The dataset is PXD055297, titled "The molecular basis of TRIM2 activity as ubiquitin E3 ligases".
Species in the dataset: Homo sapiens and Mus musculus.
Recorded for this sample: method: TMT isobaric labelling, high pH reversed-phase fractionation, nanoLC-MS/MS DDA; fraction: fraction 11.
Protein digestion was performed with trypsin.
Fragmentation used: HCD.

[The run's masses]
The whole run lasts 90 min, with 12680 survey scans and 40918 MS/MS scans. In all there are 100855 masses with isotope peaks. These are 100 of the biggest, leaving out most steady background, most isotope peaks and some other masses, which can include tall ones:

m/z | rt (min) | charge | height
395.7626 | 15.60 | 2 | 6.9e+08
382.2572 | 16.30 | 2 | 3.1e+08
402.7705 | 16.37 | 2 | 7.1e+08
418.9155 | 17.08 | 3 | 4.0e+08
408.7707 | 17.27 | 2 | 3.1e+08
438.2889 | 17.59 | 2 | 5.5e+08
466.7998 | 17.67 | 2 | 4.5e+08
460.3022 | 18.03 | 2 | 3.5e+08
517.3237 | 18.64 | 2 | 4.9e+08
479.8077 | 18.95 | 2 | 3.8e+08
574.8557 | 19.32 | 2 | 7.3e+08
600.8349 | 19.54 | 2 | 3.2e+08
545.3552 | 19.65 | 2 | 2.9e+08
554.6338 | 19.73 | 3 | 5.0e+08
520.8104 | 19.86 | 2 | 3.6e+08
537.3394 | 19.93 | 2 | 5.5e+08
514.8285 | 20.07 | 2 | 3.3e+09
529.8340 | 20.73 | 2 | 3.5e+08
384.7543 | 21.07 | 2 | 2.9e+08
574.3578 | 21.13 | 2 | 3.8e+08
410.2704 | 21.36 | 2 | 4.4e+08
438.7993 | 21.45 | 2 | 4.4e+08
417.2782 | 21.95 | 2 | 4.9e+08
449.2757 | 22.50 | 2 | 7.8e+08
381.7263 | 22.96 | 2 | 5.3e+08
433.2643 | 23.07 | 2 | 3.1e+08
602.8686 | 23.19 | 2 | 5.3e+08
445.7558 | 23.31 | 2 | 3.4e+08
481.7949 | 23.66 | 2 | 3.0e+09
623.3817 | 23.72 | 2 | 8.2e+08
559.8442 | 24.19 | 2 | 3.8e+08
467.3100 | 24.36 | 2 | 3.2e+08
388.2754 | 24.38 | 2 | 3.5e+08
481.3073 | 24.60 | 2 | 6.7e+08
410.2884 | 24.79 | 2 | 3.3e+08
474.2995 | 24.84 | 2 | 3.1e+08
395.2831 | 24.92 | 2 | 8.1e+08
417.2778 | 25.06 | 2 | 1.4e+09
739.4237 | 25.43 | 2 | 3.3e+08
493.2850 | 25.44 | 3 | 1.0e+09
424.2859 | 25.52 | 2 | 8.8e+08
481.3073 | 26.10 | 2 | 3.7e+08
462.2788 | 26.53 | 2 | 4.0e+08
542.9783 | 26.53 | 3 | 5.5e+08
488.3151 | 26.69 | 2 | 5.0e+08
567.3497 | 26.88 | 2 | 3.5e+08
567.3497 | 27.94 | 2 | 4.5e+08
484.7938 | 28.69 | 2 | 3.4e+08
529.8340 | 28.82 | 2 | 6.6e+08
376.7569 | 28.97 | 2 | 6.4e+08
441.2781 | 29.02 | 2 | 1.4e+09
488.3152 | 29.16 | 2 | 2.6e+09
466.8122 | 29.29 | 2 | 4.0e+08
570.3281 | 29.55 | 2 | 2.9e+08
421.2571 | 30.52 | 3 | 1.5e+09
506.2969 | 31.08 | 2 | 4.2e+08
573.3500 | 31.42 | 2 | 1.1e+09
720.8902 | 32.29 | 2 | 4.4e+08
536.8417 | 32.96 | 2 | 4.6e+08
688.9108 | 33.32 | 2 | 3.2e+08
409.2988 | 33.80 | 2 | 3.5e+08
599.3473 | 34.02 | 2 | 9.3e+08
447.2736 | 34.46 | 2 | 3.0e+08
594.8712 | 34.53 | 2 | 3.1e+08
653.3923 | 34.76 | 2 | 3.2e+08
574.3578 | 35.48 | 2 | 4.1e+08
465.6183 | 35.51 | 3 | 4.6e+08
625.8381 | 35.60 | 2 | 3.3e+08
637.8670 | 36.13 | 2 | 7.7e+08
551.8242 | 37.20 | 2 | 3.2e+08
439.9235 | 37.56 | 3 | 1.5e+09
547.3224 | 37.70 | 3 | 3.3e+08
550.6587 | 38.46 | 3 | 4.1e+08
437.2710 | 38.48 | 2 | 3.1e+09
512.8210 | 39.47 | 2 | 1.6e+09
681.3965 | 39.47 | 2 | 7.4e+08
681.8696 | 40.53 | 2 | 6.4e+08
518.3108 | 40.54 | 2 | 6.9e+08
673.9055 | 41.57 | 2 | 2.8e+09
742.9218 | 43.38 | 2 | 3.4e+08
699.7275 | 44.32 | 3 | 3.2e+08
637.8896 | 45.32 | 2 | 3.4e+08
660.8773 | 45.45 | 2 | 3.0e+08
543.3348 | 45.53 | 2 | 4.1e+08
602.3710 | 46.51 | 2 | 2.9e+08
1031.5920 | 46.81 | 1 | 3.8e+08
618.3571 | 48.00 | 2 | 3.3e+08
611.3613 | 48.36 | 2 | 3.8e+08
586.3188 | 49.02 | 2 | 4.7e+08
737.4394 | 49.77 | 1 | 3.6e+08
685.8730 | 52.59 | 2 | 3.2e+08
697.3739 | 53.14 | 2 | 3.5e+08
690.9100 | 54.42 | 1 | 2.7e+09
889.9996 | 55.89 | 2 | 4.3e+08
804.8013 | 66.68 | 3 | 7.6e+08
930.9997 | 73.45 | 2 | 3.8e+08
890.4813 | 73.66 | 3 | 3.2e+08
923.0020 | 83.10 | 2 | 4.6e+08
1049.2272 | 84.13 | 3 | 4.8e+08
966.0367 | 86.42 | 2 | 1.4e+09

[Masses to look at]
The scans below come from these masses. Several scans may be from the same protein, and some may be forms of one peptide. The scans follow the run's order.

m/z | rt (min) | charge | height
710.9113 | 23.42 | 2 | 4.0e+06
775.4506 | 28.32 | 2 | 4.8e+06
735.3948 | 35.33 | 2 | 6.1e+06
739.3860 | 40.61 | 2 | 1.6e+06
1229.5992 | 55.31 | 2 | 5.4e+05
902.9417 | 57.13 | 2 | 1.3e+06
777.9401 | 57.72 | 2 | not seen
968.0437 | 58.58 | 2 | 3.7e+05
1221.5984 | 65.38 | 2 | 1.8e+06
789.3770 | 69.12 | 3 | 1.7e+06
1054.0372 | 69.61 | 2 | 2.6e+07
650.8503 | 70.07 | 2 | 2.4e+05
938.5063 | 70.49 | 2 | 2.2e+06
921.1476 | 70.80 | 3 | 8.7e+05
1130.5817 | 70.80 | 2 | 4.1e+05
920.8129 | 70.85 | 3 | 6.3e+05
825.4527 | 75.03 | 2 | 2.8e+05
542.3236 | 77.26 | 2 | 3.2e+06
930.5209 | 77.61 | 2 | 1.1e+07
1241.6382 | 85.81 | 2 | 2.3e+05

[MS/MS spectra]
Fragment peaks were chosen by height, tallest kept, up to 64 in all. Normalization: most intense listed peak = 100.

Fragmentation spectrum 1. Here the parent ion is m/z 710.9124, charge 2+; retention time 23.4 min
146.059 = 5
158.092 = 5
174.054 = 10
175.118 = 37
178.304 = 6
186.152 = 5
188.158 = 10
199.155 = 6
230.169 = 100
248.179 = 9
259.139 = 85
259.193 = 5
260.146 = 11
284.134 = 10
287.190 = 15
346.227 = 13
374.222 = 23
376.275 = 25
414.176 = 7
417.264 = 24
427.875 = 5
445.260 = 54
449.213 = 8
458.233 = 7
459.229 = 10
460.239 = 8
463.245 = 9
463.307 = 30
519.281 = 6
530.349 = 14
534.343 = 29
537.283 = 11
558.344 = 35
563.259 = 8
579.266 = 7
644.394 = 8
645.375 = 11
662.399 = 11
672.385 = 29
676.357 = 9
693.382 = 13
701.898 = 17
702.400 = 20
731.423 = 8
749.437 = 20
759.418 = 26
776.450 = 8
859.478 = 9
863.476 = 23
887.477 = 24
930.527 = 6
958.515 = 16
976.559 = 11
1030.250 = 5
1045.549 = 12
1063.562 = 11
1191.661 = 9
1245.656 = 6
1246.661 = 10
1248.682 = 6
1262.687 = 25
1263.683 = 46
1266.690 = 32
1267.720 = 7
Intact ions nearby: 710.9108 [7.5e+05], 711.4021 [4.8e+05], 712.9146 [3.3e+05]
Ions assigned: 376.275 (y1) | 463.307 (y2) | 534.343 (y3) | 662.399 (y4) | 749.437 (y5) | 863.476 (y6) | 976.559 (y7) | 287.190 (b1) | 374.222 (b2) | 445.260 (b3) | 558.344 (b4) | 672.385 (b5) | 759.418 (b6) | 887.477 (b7) | 958.515 (b8) | 1045.549 (b9) | 644.394 (y4-H2O) | 645.375 (y4-NH3) | 731.423 (y5-H2O) | 259.193 (a1) | 346.227 (a2) | 417.264 (a3) | 530.349 (a4) | 859.478 (a7) | 701.898 (parent-H2O++) | 702.400 (parent-NH3++) | 230.169 (intact tag)
Peptide call: [+229.1629]-GSALNSQASK[+229.1629] - 0.99

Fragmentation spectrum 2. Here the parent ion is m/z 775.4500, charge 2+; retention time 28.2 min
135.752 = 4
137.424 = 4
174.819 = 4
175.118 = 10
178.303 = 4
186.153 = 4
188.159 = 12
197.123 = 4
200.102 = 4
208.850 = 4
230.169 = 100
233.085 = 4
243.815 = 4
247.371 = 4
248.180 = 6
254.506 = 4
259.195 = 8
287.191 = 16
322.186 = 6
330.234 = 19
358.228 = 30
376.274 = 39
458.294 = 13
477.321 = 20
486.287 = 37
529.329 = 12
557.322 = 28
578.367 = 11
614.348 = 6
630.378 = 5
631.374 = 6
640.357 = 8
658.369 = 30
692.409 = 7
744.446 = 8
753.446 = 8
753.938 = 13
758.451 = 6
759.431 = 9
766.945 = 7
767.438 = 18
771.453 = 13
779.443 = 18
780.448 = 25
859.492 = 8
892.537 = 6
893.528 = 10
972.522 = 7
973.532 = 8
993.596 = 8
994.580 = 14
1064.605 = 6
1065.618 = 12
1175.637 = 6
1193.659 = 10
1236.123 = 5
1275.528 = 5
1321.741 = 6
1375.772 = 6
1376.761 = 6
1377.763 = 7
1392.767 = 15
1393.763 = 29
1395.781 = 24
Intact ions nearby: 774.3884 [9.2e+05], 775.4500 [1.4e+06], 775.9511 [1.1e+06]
Ions assigned: 376.274 (y1) | 477.321 (y2) | 578.367 (y3) | 692.409 (y4) | 779.443 (y5) | 892.537 (y6) | 1064.605 (y8) | 287.191 (b1) | 358.228 (b2) | 486.287 (b3) | 557.322 (b4) | 658.369 (b5) | 771.453 (b6) | 972.522 (b8) | 1175.637 (y9-NH3) | 640.357 (b5-H2O) | 753.446 (b6-H2O) | 259.195 (a1) | 330.234 (a2) | 458.294 (a3) | 529.329 (a4) | 630.378 (a5) | 766.945 (parent-NH3++) | 200.102 (AQ internal) | 230.169 (intact tag) | 973.532 (b8 isotope)
Peptide call: [+229.1629]-GAQATLSNTTK[+229.1629] - 0.99

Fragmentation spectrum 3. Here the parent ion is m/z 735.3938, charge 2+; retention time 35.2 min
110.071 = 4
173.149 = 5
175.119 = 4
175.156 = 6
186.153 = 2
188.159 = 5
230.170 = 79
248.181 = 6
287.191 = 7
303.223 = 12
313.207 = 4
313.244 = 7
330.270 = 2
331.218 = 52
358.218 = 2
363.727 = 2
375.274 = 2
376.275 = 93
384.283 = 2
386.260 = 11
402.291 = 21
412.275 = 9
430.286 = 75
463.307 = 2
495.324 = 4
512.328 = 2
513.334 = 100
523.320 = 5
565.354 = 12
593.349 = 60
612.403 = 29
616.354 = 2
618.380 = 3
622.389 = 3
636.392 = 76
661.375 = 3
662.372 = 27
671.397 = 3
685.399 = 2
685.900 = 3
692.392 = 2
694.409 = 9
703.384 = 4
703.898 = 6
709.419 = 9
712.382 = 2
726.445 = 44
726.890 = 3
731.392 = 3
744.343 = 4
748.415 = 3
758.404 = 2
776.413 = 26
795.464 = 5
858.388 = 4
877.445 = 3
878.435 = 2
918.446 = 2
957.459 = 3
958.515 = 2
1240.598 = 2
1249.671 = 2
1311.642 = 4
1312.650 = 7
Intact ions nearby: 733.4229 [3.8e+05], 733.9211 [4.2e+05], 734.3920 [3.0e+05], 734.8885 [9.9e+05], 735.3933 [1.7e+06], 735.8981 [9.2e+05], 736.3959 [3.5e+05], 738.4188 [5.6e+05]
Ions assigned: 376.275 (y1) | 513.334 (y2) | 612.403 (y3) | 726.445 (y4) | 363.727 (y4++) | 877.445 (y5) | 331.218 (b1) | 430.286 (b2) | 593.349 (b3) | 744.343 (b4) | 858.388 (b5) | 957.459 (b6) | 495.324 (y2-H2O) | 709.419 (y4-NH3) | 412.275 (b2-H2O) | 303.223 (a1) | 402.291 (a2) | 565.354 (a3) | 110.071 (imm. H) | 230.170 (intact tag)
Peptide call: [+229.1629]-TVYC[+47.9847]NVHK[+229.1629] - 0.90

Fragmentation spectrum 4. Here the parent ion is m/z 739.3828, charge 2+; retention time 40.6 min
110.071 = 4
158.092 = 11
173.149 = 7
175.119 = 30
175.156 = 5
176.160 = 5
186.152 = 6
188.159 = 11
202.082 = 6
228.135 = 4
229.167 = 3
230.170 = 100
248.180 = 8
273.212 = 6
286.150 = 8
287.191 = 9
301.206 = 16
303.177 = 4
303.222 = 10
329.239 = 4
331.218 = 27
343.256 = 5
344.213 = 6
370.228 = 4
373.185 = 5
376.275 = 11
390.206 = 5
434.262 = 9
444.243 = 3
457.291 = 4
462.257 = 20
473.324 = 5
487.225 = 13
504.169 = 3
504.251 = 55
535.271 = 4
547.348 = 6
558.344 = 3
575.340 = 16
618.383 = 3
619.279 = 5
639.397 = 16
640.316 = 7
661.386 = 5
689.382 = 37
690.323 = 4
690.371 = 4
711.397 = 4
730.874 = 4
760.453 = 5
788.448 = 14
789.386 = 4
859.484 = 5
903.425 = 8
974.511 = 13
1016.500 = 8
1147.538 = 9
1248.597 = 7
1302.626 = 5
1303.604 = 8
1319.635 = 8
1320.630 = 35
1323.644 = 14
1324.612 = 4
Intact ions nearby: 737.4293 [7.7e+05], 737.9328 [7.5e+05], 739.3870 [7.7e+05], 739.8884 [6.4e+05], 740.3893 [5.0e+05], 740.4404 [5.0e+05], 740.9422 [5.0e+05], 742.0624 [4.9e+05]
Ions assigned: no assignments
Peptide call: no confident match

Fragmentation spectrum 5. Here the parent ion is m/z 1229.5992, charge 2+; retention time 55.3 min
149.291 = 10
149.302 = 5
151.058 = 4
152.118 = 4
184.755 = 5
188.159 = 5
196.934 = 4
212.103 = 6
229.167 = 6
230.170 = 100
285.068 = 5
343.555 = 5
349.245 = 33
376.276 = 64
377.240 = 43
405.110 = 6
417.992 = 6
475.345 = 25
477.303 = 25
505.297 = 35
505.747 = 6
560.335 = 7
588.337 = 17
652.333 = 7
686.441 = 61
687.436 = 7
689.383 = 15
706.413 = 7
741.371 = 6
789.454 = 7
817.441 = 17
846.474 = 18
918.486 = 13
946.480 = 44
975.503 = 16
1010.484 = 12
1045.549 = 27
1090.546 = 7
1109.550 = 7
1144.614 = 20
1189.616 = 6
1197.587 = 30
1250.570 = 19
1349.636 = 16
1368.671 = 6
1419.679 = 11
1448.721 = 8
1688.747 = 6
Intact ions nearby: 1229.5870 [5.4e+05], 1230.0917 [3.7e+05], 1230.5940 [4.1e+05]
Ions assigned: 376.276 (y1) | 475.345 (y2) | 686.441 (y4) | 846.474 (y5) | 975.503 (y6) | 1090.546 (y7) | 1250.570 (y8) | 1349.636 (y9) | 1448.721 (y10) | 377.240 (b1) | 505.297 (b2) | 652.333 (b3) | 1010.484 (b6) | 1109.550 (b7) | 588.337 (b3-CH4SO) | 689.383 (b4-CH4SO) | 817.441 (b5-CH4SO) | 946.480 (b6-CH4SO) | 1045.549 (b7-CH4SO) | 1419.679 (b10-CH4SO) | 349.245 (a1) | 477.303 (a2) | 212.103 (PN internal) | 405.110 (C[+57.0215]DE internal) | 230.170 (intact tag)
Peptide call: [+229.1629]-FQM[+15.9949]TQEVVC[+57.0215]DEC[+57.0215]PNVK[+229.1629] - 0.99

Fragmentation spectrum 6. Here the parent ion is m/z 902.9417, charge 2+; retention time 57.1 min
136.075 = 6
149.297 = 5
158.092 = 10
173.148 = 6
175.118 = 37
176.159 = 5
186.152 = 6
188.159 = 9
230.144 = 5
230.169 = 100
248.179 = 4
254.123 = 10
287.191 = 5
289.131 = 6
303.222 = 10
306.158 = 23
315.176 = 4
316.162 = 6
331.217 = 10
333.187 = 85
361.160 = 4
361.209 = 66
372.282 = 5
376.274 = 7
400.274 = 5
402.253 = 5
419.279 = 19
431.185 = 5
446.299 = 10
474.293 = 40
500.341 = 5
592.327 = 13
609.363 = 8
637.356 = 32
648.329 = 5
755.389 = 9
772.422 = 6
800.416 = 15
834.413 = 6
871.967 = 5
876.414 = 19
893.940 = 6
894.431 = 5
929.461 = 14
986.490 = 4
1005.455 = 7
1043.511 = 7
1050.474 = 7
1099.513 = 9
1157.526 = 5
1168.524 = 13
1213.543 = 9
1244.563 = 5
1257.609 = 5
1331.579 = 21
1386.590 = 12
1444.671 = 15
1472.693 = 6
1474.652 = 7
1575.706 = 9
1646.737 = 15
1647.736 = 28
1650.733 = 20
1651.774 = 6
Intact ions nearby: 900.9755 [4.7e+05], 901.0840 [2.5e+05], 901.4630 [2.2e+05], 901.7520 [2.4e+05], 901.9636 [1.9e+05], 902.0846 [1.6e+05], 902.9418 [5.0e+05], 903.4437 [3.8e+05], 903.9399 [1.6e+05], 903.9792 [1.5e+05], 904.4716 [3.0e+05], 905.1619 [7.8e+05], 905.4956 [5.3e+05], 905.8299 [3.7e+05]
Ions assigned: 175.118 (y1) | 333.187 (y3) | 648.329 (y6) | 876.414 (y9) | 1005.455 (y10) | 1168.524 (y11) | 1331.579 (y12) | 1444.671 (y13) | 361.209 (b1) | 474.293 (b2) | 637.356 (b3) | 800.416 (b4) | 929.461 (b5) | 986.490 (b6) | 1043.511 (b7) | 1472.693 (b11) | 158.092 (y1-NH3) | 315.176 (y3-H2O) | 316.162 (y3-NH3) | 431.185 (y4-NH3) | 446.299 (a2) | 609.363 (a3) | 772.422 (a4) | 893.940 (parent-H2O++) | 894.431 (parent-NH3++) | 136.075 (imm. Y) | 230.169 (intact tag)
Peptide call: [+229.1629]-MIYYEGGNSLDGTR - 0.99

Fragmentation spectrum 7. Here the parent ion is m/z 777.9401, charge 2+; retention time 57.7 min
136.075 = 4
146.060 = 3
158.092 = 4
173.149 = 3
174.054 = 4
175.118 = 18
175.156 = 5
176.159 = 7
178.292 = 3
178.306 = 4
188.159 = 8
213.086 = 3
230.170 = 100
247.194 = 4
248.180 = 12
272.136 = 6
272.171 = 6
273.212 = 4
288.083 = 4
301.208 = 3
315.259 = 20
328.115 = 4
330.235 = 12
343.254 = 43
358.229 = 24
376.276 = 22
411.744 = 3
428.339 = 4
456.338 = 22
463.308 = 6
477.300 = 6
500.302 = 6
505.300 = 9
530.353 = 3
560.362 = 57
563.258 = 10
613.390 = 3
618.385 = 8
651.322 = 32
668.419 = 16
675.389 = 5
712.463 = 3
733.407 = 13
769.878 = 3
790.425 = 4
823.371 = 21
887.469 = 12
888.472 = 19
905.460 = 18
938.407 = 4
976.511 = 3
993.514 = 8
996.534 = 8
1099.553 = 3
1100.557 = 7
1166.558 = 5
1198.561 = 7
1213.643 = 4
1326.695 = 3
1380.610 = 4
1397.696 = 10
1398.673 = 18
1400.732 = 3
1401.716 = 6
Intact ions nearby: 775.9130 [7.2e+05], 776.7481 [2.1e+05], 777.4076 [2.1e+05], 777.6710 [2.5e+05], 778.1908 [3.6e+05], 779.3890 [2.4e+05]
Ions assigned: 376.276 (y1) | 463.308 (y2) | 560.362 (y3) | 675.389 (y4) | 887.469 (y6) | 1099.553 (y8) | 343.254 (b1) | 456.338 (b2) | 668.419 (b4) | 315.259 (a1) | 428.339 (a2) | 328.115 (DPD internal) | 230.170 (intact tag)
Peptide call: [+229.1629]-ILPDPDDPSK[+229.1629] - 0.99

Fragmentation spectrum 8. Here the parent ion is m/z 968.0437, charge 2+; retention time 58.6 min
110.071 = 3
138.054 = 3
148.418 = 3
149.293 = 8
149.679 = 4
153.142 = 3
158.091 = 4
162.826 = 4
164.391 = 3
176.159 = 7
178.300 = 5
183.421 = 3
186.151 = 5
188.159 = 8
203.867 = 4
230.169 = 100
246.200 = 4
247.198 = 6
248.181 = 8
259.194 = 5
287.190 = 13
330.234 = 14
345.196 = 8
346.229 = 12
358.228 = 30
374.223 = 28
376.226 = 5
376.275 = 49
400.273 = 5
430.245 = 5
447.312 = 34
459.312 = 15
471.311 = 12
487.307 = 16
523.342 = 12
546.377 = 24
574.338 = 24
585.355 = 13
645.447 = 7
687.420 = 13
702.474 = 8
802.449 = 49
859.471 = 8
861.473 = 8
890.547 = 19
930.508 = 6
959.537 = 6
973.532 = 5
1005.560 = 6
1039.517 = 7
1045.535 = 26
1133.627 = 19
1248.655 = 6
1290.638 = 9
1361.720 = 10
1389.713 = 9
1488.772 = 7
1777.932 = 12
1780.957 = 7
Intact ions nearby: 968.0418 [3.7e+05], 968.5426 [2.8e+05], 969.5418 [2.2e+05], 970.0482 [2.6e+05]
Ions assigned: 376.275 (y1) | 447.312 (y2) | 546.377 (y3) | 645.447 (y4) | 702.474 (y5) | 890.547 (y7) | 1133.627 (y10) | 1248.655 (y11) | 287.190 (b1) | 374.223 (b2) | 487.307 (b3) | 574.338 (b4) | 687.420 (b5) | 802.449 (b6) | 859.471 (b7) | 930.508 (b8) | 1045.535 (b9) | 1290.638 (b12) | 1389.713 (b13) | 1488.772 (b14) | 259.194 (a1) | 346.229 (a2) | 459.312 (a3) | 959.537 (parent-NH3++) | 230.169 (intact tag)
Peptide call: [+229.1629]-GSLSLDGADSTGVVAK[+229.1629] - 0.99

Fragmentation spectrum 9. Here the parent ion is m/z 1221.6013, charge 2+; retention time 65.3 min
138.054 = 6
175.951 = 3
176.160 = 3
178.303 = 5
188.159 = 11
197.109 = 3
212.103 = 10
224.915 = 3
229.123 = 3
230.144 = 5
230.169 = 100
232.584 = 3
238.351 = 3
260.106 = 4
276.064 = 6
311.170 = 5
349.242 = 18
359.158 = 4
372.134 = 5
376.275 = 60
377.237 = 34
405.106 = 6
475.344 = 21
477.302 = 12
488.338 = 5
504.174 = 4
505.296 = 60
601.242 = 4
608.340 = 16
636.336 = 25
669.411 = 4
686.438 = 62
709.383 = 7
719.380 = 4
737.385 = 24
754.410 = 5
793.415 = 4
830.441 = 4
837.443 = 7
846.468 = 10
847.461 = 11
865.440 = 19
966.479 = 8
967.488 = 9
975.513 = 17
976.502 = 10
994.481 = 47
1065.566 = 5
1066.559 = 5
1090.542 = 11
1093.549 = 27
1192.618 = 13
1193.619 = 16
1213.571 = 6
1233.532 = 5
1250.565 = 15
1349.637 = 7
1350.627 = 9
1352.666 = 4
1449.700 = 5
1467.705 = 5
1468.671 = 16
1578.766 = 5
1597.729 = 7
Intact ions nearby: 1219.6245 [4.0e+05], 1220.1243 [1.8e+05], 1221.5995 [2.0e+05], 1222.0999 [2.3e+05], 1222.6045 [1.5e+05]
Relative to scan 5, this peptide measures about 16.00 Da lighter. Recurring here: scan 5's y1, y2, y4, y5, y6, y7, y8 and y9. Moved by the same mass: scan 5's b3 to 636.336, b6 to 994.481, b7 to 1093.549.
Ions assigned: 376.275 (y1) | 475.344 (y2) | 686.438 (y4) | 846.468 (y5) | 975.513 (y6) | 1090.542 (y7) | 1250.565 (y8) | 1349.637 (y9) | 377.237 (b1) | 505.296 (b2) | 636.336 (b3) | 737.385 (b4) | 865.440 (b5) | 994.481 (b6) | 1093.549 (b7) | 1192.618 (b8) | 1352.666 (b9) | 669.411 (y4-NH3) | 1233.532 (y8-NH3) | 719.380 (b4-H2O) | 349.242 (a1) | 477.302 (a2) | 608.340 (a3) | 709.383 (a4) | 837.443 (a5) | 212.103 (PN internal) | 260.106 (QM internal) | 276.064 (C[+57.0215]D internal) | 311.170 (PNV internal) | 359.158 (TQE internal) | 372.134 (C[+57.0215]PN internal) | 405.106 (C[+57.0215]DE internal) | 504.174 (VC[+57.0215]DE internal) | 230.169 (intact tag) | 1193.619 (b8 isotope)
Peptide call: [+229.1629]-FQMTQEVVC[+57.0215]DEC[+57.0215]PNVK[+229.1629] - 0.99

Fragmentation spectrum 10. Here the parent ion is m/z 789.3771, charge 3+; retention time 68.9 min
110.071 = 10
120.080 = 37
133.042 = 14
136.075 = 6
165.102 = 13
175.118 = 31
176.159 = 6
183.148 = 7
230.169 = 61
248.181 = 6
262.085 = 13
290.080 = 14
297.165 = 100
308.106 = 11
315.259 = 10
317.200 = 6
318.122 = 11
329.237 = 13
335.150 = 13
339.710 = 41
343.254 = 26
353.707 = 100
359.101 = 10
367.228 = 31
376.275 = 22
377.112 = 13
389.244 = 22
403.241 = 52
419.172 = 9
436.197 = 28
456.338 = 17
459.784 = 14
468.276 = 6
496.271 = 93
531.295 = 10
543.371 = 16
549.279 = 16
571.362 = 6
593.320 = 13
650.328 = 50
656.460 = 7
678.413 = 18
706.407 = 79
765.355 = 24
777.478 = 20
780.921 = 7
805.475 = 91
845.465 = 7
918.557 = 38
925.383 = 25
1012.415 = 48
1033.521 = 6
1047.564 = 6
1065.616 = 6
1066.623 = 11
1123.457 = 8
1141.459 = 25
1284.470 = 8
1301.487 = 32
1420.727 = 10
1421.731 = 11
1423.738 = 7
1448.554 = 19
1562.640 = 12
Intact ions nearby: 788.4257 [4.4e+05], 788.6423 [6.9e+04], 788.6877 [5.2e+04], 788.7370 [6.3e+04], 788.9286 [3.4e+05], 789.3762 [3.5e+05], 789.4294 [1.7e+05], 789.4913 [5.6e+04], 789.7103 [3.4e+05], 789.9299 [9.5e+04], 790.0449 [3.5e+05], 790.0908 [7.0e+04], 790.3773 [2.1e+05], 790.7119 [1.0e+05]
Ions assigned: 175.118 (y1) | 335.150 (y2) | 436.197 (y3) | 549.279 (y4) | 650.328 (y5) | 765.355 (y6) | 925.383 (y7) | 1012.415 (y8) | 1141.459 (y9) | 1301.487 (y10) | 1448.554 (y11) | 367.228 (b1) | 496.271 (b2) | 593.320 (b3) | 297.165 (b3++) | 706.407 (b4) | 353.707 (b4++) | 805.475 (b5) | 403.241 (b5++) | 918.557 (b6) | 459.784 (b6++) | 318.122 (y2-NH3) | 419.172 (y3-NH3) | 1123.457 (y9-H2O) | 1284.470 (y10-NH3) | 468.276 (a2) | 678.413 (a4) | 777.478 (a5) | 262.085 (TC[+57.0215] internal) | 290.080 (C[+57.0215]E internal) | 308.106 (FC[+57.0215] internal) | 359.101 (C[+57.0215]ES-H2O internal) | 377.112 (C[+57.0215]ES internal) | 110.071 (imm. H) | 120.080 (imm. F) | 133.042 (imm. C(cam)) | 230.169 (intact tag)
Peptide call: [+229.1629]-HEPLVLFC[+57.0215]ESC[+57.0215]DTLTC[+57.0215]R - 0.99

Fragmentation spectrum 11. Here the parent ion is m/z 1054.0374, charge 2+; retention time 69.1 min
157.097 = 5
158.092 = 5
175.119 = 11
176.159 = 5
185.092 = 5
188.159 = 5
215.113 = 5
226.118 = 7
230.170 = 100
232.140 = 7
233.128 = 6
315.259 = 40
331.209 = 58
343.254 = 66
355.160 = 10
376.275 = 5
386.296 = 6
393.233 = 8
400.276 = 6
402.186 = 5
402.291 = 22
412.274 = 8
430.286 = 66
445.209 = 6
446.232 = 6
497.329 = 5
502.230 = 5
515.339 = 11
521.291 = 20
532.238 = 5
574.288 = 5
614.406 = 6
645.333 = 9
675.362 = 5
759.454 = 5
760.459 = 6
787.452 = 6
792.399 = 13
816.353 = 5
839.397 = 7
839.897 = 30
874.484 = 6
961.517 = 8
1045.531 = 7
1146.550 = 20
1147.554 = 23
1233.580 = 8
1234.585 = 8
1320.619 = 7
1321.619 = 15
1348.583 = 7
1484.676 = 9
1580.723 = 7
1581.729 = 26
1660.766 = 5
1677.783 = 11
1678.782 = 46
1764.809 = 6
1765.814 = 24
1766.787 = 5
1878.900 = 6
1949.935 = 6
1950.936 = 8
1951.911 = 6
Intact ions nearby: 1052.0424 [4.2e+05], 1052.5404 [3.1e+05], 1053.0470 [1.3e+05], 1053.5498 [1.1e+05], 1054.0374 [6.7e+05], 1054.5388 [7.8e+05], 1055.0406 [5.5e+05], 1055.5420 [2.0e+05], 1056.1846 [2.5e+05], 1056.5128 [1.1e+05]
Ions assigned: 175.119 (y1) | 232.140 (y2) | 331.209 (y3) | 446.232 (y4) | 574.288 (y5) | 645.333 (y6) | 792.399 (y7) | 1146.550 (y10) | 1233.580 (y11) | 1320.619 (y12) | 1580.723 (y14) | 1677.783 (y15) | 839.397 (y15++) | 1764.809 (y16) | 343.254 (b1) | 430.286 (b2) | 787.452 (b5) | 874.484 (b6) | 961.517 (b7) | 158.092 (y1-NH3) | 215.113 (y2-NH3) | 1660.766 (y15-NH3) | 412.274 (b2-H2O) | 315.259 (a1) | 402.291 (a2) | 759.454 (a5) | 1045.531 (parent-NH3++) | 157.097 (VG internal) | 185.092 (SP internal) | 226.118 (PQ internal) | 355.160 (PQE internal) | 445.209 (SPPY internal) | 502.230 (PQEF internal) | 532.238 (PPYSS internal) | 230.170 (intact tag) | 1147.554 (y10 isotope) | 1234.585 (y11 isotope)
Peptide call: [+229.1629]-LSPPYSSPQEFAQDVGR - 0.99

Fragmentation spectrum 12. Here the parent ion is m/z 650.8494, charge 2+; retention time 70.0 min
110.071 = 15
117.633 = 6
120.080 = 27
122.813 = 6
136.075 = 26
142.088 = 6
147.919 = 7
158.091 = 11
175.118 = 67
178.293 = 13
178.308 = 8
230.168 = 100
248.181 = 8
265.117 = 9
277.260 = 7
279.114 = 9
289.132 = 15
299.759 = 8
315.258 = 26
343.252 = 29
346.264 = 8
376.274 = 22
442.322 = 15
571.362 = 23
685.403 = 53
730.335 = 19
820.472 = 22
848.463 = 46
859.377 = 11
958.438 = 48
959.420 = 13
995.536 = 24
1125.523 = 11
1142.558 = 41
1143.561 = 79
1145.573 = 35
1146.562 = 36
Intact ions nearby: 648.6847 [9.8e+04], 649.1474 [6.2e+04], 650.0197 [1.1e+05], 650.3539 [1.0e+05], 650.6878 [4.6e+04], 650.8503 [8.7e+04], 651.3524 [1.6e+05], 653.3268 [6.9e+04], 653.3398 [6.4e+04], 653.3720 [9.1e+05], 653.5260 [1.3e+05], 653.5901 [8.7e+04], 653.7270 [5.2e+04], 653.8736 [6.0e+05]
Ions assigned: 175.118 (y1) | 730.335 (y5) | 859.377 (y6) | 958.438 (y7) | 343.252 (b1) | 442.322 (b2) | 571.362 (b3) | 685.403 (b4) | 848.463 (b5) | 995.536 (b6) | 158.091 (y1-NH3) | 289.132 (y2-NH3) | 315.258 (a1) | 820.472 (a5) | 279.114 (FM internal) | 120.080 (imm. F) | 136.075 (imm. Y) | 230.168 (intact tag)
Peptide call: [+229.1629]-IVENYFMR - 0.99

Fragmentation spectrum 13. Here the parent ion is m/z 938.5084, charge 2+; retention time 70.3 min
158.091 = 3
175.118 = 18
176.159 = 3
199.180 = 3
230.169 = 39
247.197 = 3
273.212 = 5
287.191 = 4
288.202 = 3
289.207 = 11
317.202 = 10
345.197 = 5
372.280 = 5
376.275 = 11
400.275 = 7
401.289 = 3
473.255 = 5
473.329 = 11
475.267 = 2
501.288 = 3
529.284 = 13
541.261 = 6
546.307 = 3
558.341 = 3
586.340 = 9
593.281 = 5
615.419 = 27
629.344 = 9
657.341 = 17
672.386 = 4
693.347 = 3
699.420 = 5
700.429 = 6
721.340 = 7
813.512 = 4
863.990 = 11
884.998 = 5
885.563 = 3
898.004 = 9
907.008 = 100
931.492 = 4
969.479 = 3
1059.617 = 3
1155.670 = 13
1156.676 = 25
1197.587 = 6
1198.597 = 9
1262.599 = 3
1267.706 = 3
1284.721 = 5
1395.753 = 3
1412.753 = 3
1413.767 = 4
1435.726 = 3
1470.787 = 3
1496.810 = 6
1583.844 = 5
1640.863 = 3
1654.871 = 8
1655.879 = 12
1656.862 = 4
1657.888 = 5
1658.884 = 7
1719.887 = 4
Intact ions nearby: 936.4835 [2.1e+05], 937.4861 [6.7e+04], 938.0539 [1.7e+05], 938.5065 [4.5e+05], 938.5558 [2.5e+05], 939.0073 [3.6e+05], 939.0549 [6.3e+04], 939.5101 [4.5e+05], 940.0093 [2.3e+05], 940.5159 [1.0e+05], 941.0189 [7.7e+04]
Ions assigned: 175.118 (y1) | 288.202 (y2) | 401.289 (y3) | 615.419 (y5) | 1155.670 (y11) | 1412.753 (y13) | 317.202 (b1) | 593.281 (b3) | 721.340 (b4) | 158.091 (y1-NH3) | 1395.753 (y13-NH3) | 529.284 (b3-CH4SO) | 657.341 (b4-CH4SO) | 969.479 (b8-CH4SO) | 1197.587 (b10-CH4SO) | 289.207 (a1) | 693.347 (a4) | 230.169 (intact tag) | 1198.597 (b10-CH4SO isotope) | 1413.767 (y13 isotope)
Peptide call: [+229.1629]-SM[+15.9949]EQPGGTLDLTLIR - 0.99

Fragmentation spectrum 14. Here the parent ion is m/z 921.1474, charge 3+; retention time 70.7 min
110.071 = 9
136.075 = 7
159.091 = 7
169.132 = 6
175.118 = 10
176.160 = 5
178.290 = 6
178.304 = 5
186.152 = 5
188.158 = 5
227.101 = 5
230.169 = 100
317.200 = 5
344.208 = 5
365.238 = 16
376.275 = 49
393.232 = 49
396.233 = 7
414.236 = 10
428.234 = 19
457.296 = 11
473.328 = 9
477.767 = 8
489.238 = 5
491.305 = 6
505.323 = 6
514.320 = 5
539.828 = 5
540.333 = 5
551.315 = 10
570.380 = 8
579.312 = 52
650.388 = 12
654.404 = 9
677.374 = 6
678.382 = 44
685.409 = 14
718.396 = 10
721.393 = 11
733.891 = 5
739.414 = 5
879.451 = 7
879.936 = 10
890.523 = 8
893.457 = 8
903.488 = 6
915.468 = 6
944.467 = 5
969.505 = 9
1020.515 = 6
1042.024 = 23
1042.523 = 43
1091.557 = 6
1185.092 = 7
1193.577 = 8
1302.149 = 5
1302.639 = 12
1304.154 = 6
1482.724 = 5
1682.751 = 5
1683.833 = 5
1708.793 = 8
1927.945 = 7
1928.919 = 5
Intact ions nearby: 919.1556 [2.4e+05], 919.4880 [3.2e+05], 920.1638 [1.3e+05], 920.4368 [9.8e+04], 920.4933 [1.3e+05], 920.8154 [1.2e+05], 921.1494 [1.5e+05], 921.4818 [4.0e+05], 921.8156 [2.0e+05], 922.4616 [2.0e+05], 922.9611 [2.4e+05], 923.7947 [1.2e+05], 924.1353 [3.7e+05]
Ions assigned: 376.275 (y1) | 491.305 (y2) | 721.393 (y4) | 539.828 (y5++) | 879.451 (y10++) | 1042.024 (y13++) | 1091.557 (y14++) | 393.232 (b1) | 579.312 (b2) | 678.382 (b3) | 1020.515 (b12++) | 365.238 (a1) | 551.315 (a2) | 650.388 (a3) | 136.075 (imm. Y) | 159.091 (imm. W) | 230.169 (intact tag) | 540.333 (y5++ isotope) | 1042.523 (y13++ isotope)
Peptide call: [+229.1629]-YWVPVEYEEEEK[+229.1629]TEDK[+229.1629] via the M+1 peak - 0.99

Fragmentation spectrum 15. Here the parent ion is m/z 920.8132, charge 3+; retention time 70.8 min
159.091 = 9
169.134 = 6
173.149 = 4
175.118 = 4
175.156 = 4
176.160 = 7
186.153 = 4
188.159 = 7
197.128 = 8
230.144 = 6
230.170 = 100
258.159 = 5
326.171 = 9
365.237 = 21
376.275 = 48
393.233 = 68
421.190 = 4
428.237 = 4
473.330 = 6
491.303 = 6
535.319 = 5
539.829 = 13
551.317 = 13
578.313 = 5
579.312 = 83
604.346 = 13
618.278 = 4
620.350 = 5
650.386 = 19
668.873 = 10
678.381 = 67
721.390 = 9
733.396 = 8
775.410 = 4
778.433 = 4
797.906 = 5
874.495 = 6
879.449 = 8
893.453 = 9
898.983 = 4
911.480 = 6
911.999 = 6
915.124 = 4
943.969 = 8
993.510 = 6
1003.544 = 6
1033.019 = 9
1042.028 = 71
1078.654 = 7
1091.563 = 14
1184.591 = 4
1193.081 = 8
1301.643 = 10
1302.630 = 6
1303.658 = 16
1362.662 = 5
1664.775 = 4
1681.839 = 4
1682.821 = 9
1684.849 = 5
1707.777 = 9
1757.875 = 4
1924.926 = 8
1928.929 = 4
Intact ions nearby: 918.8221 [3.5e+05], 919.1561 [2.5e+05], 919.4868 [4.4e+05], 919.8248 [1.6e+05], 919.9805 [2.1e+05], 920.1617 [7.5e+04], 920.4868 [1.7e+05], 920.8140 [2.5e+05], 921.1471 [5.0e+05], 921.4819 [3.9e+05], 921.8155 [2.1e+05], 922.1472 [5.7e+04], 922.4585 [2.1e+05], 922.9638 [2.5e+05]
Ions assigned: 376.275 (y1) | 491.303 (y2) | 620.350 (y3) | 721.390 (y4) | 1078.654 (y5) | 539.829 (y5++) | 604.346 (y6++) | 668.873 (y7++) | 733.396 (y8++) | 797.906 (y9++) | 1757.875 (y10) | 879.449 (y10++) | 943.969 (y11++) | 993.510 (y12++) | 1042.028 (y13++) | 1091.563 (y14++) | 1184.591 (y15++) | 393.233 (b1) | 579.312 (b2) | 678.381 (b3) | 874.495 (b5) | 1003.544 (b6) | 1193.081 (b15++) | 1033.019 (y13-H2O++) | 1664.775 (b11-H2O) | 365.237 (a1) | 551.317 (a2) | 650.386 (a3) | 915.124 (parent-NH3+++) | 169.134 (VP-CO internal) | 197.128 (VP internal) | 326.171 (PVE internal) | 618.278 (PVEYE internal) | 159.091 (imm. W) | 230.170 (intact tag)
Peptide call: [+229.1629]-YWVPVEYEEEEK[+229.1629]TEDK[+229.1629] - 0.99

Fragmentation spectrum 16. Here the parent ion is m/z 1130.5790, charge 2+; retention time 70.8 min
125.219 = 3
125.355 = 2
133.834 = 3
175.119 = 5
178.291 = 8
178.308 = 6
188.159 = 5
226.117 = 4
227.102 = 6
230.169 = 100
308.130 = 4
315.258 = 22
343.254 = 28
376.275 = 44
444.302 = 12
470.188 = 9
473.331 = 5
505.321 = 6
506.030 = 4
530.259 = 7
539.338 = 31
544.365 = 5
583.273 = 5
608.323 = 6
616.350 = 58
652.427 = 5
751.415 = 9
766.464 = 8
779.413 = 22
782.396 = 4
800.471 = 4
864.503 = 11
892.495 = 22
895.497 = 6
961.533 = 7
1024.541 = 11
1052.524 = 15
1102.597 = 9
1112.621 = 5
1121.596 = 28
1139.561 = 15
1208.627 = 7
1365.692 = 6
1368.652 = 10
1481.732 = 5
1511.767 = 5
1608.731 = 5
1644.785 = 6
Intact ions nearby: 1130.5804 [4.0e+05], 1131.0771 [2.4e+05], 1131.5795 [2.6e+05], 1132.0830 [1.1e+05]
Ions assigned: 376.275 (y1) | 539.338 (y2) | 652.427 (y3) | 766.464 (y4) | 895.497 (y5) | 1024.541 (y6) | 1121.596 (y7) | 1208.627 (y8) | 1368.652 (y9) | 1481.732 (y10) | 1644.785 (y11) | 343.254 (b1) | 444.302 (b2) | 616.350 (b4) | 779.413 (b5) | 892.495 (b6) | 1052.524 (b7) | 1139.561 (b8) | 1608.731 (b12) | 315.258 (a1) | 473.331 (a3) | 751.415 (a5) | 864.503 (a6) | 227.102 (PE internal) | 470.188 (PEEN internal) | 583.273 (PEENI internal) | 230.169 (intact tag)
Peptide call: [+229.1629]-ITGDYLC[+57.0215]SPEENIYK[+229.1629] - 0.99

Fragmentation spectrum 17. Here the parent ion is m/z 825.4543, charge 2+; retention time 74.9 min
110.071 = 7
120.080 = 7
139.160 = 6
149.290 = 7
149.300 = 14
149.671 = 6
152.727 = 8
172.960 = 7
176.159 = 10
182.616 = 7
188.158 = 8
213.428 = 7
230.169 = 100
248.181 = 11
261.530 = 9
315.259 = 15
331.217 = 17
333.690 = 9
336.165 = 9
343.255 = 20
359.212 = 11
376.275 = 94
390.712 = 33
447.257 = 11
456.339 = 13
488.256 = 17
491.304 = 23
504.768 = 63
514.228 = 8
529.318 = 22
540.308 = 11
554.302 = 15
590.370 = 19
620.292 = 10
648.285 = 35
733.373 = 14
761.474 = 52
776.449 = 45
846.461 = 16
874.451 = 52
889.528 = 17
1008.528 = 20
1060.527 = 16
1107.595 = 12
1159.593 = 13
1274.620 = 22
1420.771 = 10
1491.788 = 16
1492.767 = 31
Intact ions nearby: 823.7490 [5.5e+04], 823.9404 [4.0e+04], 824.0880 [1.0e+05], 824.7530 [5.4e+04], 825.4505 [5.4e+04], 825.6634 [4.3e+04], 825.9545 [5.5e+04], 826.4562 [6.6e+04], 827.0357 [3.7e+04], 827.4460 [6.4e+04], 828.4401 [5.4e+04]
Ions assigned: 376.275 (y1) | 491.304 (y2) | 590.370 (y3) | 776.449 (y4) | 889.528 (y5) | 359.212 (b1) | 488.256 (b2) | 648.285 (b3) | 874.451 (b5) | 1060.527 (b6) | 1159.593 (b7) | 1274.620 (b8) | 331.217 (a1) | 620.292 (a3) | 846.461 (a5) | 230.169 (intact tag)
Peptide call: [+229.1629]-EEC[+57.0215]LLWVDK[+229.1629] - 0.99

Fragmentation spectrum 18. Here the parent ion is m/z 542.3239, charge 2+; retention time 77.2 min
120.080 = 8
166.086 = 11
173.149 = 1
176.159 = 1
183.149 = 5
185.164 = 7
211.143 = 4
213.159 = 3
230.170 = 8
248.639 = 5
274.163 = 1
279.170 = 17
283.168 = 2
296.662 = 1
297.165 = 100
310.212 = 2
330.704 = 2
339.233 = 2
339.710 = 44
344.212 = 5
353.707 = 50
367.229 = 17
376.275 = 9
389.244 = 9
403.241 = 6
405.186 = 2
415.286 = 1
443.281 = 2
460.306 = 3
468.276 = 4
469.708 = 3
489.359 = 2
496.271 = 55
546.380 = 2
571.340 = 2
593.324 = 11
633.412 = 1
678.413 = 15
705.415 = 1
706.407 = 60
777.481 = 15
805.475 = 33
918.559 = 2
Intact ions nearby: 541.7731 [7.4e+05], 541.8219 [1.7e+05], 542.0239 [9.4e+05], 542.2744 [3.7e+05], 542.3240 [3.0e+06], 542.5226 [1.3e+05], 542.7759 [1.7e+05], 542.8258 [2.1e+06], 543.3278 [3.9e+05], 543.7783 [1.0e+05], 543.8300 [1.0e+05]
Compared with scan 10, this peptide measures about 1282.48 Da lighter. Shared peaks include that scan's b1, b2, b3, b4, b4++, b5, b5++ and b6.
Ions assigned: 166.086 (y1) | 279.170 (y2) | 367.229 (b1) | 496.271 (b2) | 593.324 (b3) | 706.407 (b4) | 353.707 (b4++) | 805.475 (b5) | 403.241 (b5++) | 918.559 (b6) | 339.233 (a1) | 468.276 (a2) | 678.413 (a4) | 777.481 (a5) | 183.149 (PL-CO internal) | 185.164 (LV-CO internal) | 211.143 (PL internal) | 213.159 (LV internal) | 310.212 (PLV internal) | 120.080 (imm. F) | 230.170 (intact tag)
Peptide call: [+229.1629]-HEPLVLF - 0.99

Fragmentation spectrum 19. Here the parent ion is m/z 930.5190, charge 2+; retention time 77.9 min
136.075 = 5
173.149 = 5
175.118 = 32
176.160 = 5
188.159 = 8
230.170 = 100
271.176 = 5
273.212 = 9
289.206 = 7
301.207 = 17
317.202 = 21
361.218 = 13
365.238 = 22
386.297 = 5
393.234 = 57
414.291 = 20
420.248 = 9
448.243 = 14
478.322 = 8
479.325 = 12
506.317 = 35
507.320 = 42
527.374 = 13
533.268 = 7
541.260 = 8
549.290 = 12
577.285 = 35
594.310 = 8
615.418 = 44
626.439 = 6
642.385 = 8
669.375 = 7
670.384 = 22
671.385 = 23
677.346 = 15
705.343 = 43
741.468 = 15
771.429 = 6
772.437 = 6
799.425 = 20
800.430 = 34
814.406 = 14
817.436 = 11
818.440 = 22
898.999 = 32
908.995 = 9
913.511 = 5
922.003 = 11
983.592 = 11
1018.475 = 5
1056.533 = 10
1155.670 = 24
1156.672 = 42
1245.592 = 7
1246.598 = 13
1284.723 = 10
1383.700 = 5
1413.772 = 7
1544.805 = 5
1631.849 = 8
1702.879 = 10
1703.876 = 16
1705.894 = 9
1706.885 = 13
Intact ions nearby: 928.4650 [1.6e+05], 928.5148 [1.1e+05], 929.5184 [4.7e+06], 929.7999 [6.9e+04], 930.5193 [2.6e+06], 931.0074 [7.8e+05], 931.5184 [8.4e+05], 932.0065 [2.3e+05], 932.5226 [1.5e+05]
Against scan 13, this peptide measures about 15.98 Da lighter. Recurring here: that scan's b1, y1, y5 and y11.
Ions assigned: 175.118 (y1) | 615.418 (y5) | 1155.670 (y11) | 317.202 (b1) | 448.243 (b2) | 577.285 (b3) | 705.343 (b4) | 1245.592 (b10) | 271.176 (y2-NH3) | 983.592 (y9-H2O) | 289.206 (a1) | 420.248 (a2) | 549.290 (a3) | 677.346 (a4) | 541.260 (PGGTLD internal) | 230.170 (intact tag)
Peptide call: [+229.1629]-SMEQPGGTLDLTLIR - 0.55

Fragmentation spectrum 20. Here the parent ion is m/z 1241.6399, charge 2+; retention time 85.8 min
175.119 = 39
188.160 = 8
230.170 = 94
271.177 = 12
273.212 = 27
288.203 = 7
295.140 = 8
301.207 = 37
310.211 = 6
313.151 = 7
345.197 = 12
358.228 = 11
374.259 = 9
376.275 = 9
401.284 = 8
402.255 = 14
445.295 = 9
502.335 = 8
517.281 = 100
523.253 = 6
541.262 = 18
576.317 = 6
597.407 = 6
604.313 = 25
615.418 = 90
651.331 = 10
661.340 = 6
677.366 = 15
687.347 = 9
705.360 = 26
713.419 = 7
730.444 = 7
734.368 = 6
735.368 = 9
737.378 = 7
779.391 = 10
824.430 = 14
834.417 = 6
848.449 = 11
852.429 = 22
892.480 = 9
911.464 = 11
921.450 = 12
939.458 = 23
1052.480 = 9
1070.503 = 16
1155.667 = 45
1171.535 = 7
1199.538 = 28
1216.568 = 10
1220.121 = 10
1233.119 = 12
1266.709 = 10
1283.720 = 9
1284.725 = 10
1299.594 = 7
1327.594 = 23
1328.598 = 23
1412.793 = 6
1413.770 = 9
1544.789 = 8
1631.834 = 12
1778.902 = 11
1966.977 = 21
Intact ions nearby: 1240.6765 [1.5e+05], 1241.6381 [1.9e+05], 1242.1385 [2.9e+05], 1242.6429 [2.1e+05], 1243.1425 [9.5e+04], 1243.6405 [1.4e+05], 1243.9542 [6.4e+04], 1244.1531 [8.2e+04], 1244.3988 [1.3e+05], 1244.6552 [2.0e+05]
Against scan 13, the neutral mass is about 606.26 Da heavier. Shared peaks include that scan's y1, y2, y3, y5 and y11. Shifted by that mass: scan 13's b3 to 1199.538 (b9 here), b4 to 1327.594 (b10 here).
Ions assigned: 175.119 (y1) | 288.203 (y2) | 401.284 (y3) | 502.335 (y4) | 615.418 (y5) | 730.444 (y6) | 1155.667 (y11) | 1283.720 (y12) | 301.207 (b1) | 402.255 (b2) | 517.281 (b3) | 604.313 (b4) | 705.360 (b5) | 852.429 (b6) | 939.458 (b7) | 1070.503 (b8) | 1199.538 (b9) | 1327.594 (b10) | 271.177 (y2-NH3) | 597.407 (y5-H2O) | 713.419 (y6-NH3) | 1266.709 (y12-NH3) | 687.347 (b5-H2O) | 834.417 (b6-H2O) | 921.450 (b7-H2O) | 273.212 (a1) | 374.259 (a2) | 576.317 (a4) | 677.366 (a5) | 824.430 (a6) | 911.464 (a7) | 1233.119 (parent-NH3++) | 313.151 (PGGT internal) | 541.262 (PGGTLD internal) | 230.170 (intact tag) | 1284.725 (y12 isotope) | 1328.598 (b10 isotope)
Peptide call: [+229.1629]-ATDSTFSMEQPGGTLDLTLIR - 0.99

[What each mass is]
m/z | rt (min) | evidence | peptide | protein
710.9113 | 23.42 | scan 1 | [+229.1629]-GSALNSQASK[+229.1629] | Znf592
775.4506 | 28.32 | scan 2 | [+229.1629]-GAQATLSNTTK[+229.1629] | Flii
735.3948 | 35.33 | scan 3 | [+229.1629]-TVYC[+47.9847]NVHK[+229.1629] | Trim28
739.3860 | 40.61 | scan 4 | unknown | -
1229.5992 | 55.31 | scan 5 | [+229.1629]-FQM[+15.9949]TQEVVC[+57.0215]DEC[+57.0215]PNVK[+229.1629] | Dnajb11
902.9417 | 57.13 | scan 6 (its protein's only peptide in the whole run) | [+229.1629]-MIYYEGGNSLDGTR | Zfp62 (rests on one peptide)
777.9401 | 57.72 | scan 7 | [+229.1629]-ILPDPDDPSK[+229.1629] | Znf592
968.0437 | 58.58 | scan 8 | [+229.1629]-GSLSLDGADSTGVVAK[+229.1629] | Trim28
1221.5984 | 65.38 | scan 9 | [+229.1629]-FQMTQEVVC[+57.0215]DEC[+57.0215]PNVK[+229.1629] | Dnajb11
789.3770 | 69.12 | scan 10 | [+229.1629]-HEPLVLFC[+57.0215]ESC[+57.0215]DTLTC[+57.0215]R | Trim28
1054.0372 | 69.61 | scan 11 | [+229.1629]-LSPPYSSPQEFAQDVGR | Trim28
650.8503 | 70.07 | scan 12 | [+229.1629]-IVENYFMR | Trim28
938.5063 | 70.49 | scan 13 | [+229.1629]-SM[+15.9949]EQPGGTLDLTLIR | Trim28
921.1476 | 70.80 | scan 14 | [+229.1629]-YWVPVEYEEEEK[+229.1629]TEDK[+229.1629] via the M+1 peak | Flii
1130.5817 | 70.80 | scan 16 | [+229.1629]-ITGDYLC[+57.0215]SPEENIYK[+229.1629] | Unc119
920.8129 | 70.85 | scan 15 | [+229.1629]-YWVPVEYEEEEK[+229.1629]TEDK[+229.1629] | Flii
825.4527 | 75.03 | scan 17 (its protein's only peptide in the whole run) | [+229.1629]-EEC[+57.0215]LLWVDK[+229.1629] | Rfc1 (rests on one peptide)
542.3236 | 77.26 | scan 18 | [+229.1629]-HEPLVLF | Trim28
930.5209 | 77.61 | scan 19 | [+229.1629]-SMEQPGGTLDLTLIR (uncertain) | Trim28, if the peptide is right
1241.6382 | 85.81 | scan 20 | [+229.1629]-ATDSTFSMEQPGGTLDLTLIR | Trim28

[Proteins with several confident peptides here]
- Scans 1 and 7: 2 peptides of Zinc finger protein 592 (Znf592, Q8BHZ4). These scans cover residues 392-401 and 473-482 of its 1262 residues.
- Scans 2, 14 and 15: 2 peptides of Protein flightless-1 homolog (Flii, Q9JJ28). These scans cover residues 661-671 and 940-955 of its 1271 residues.
- Scans 3, 8, 10, 11, 12, 13, 18 and 20: 8 peptides of Transcription intermediary factor 1-beta (Trim28, Q62318). These scans cover residues 130-137, 207-231, 680-695, 724-744 and 751-767 of its 834 residues. Scan 19 may belong here too.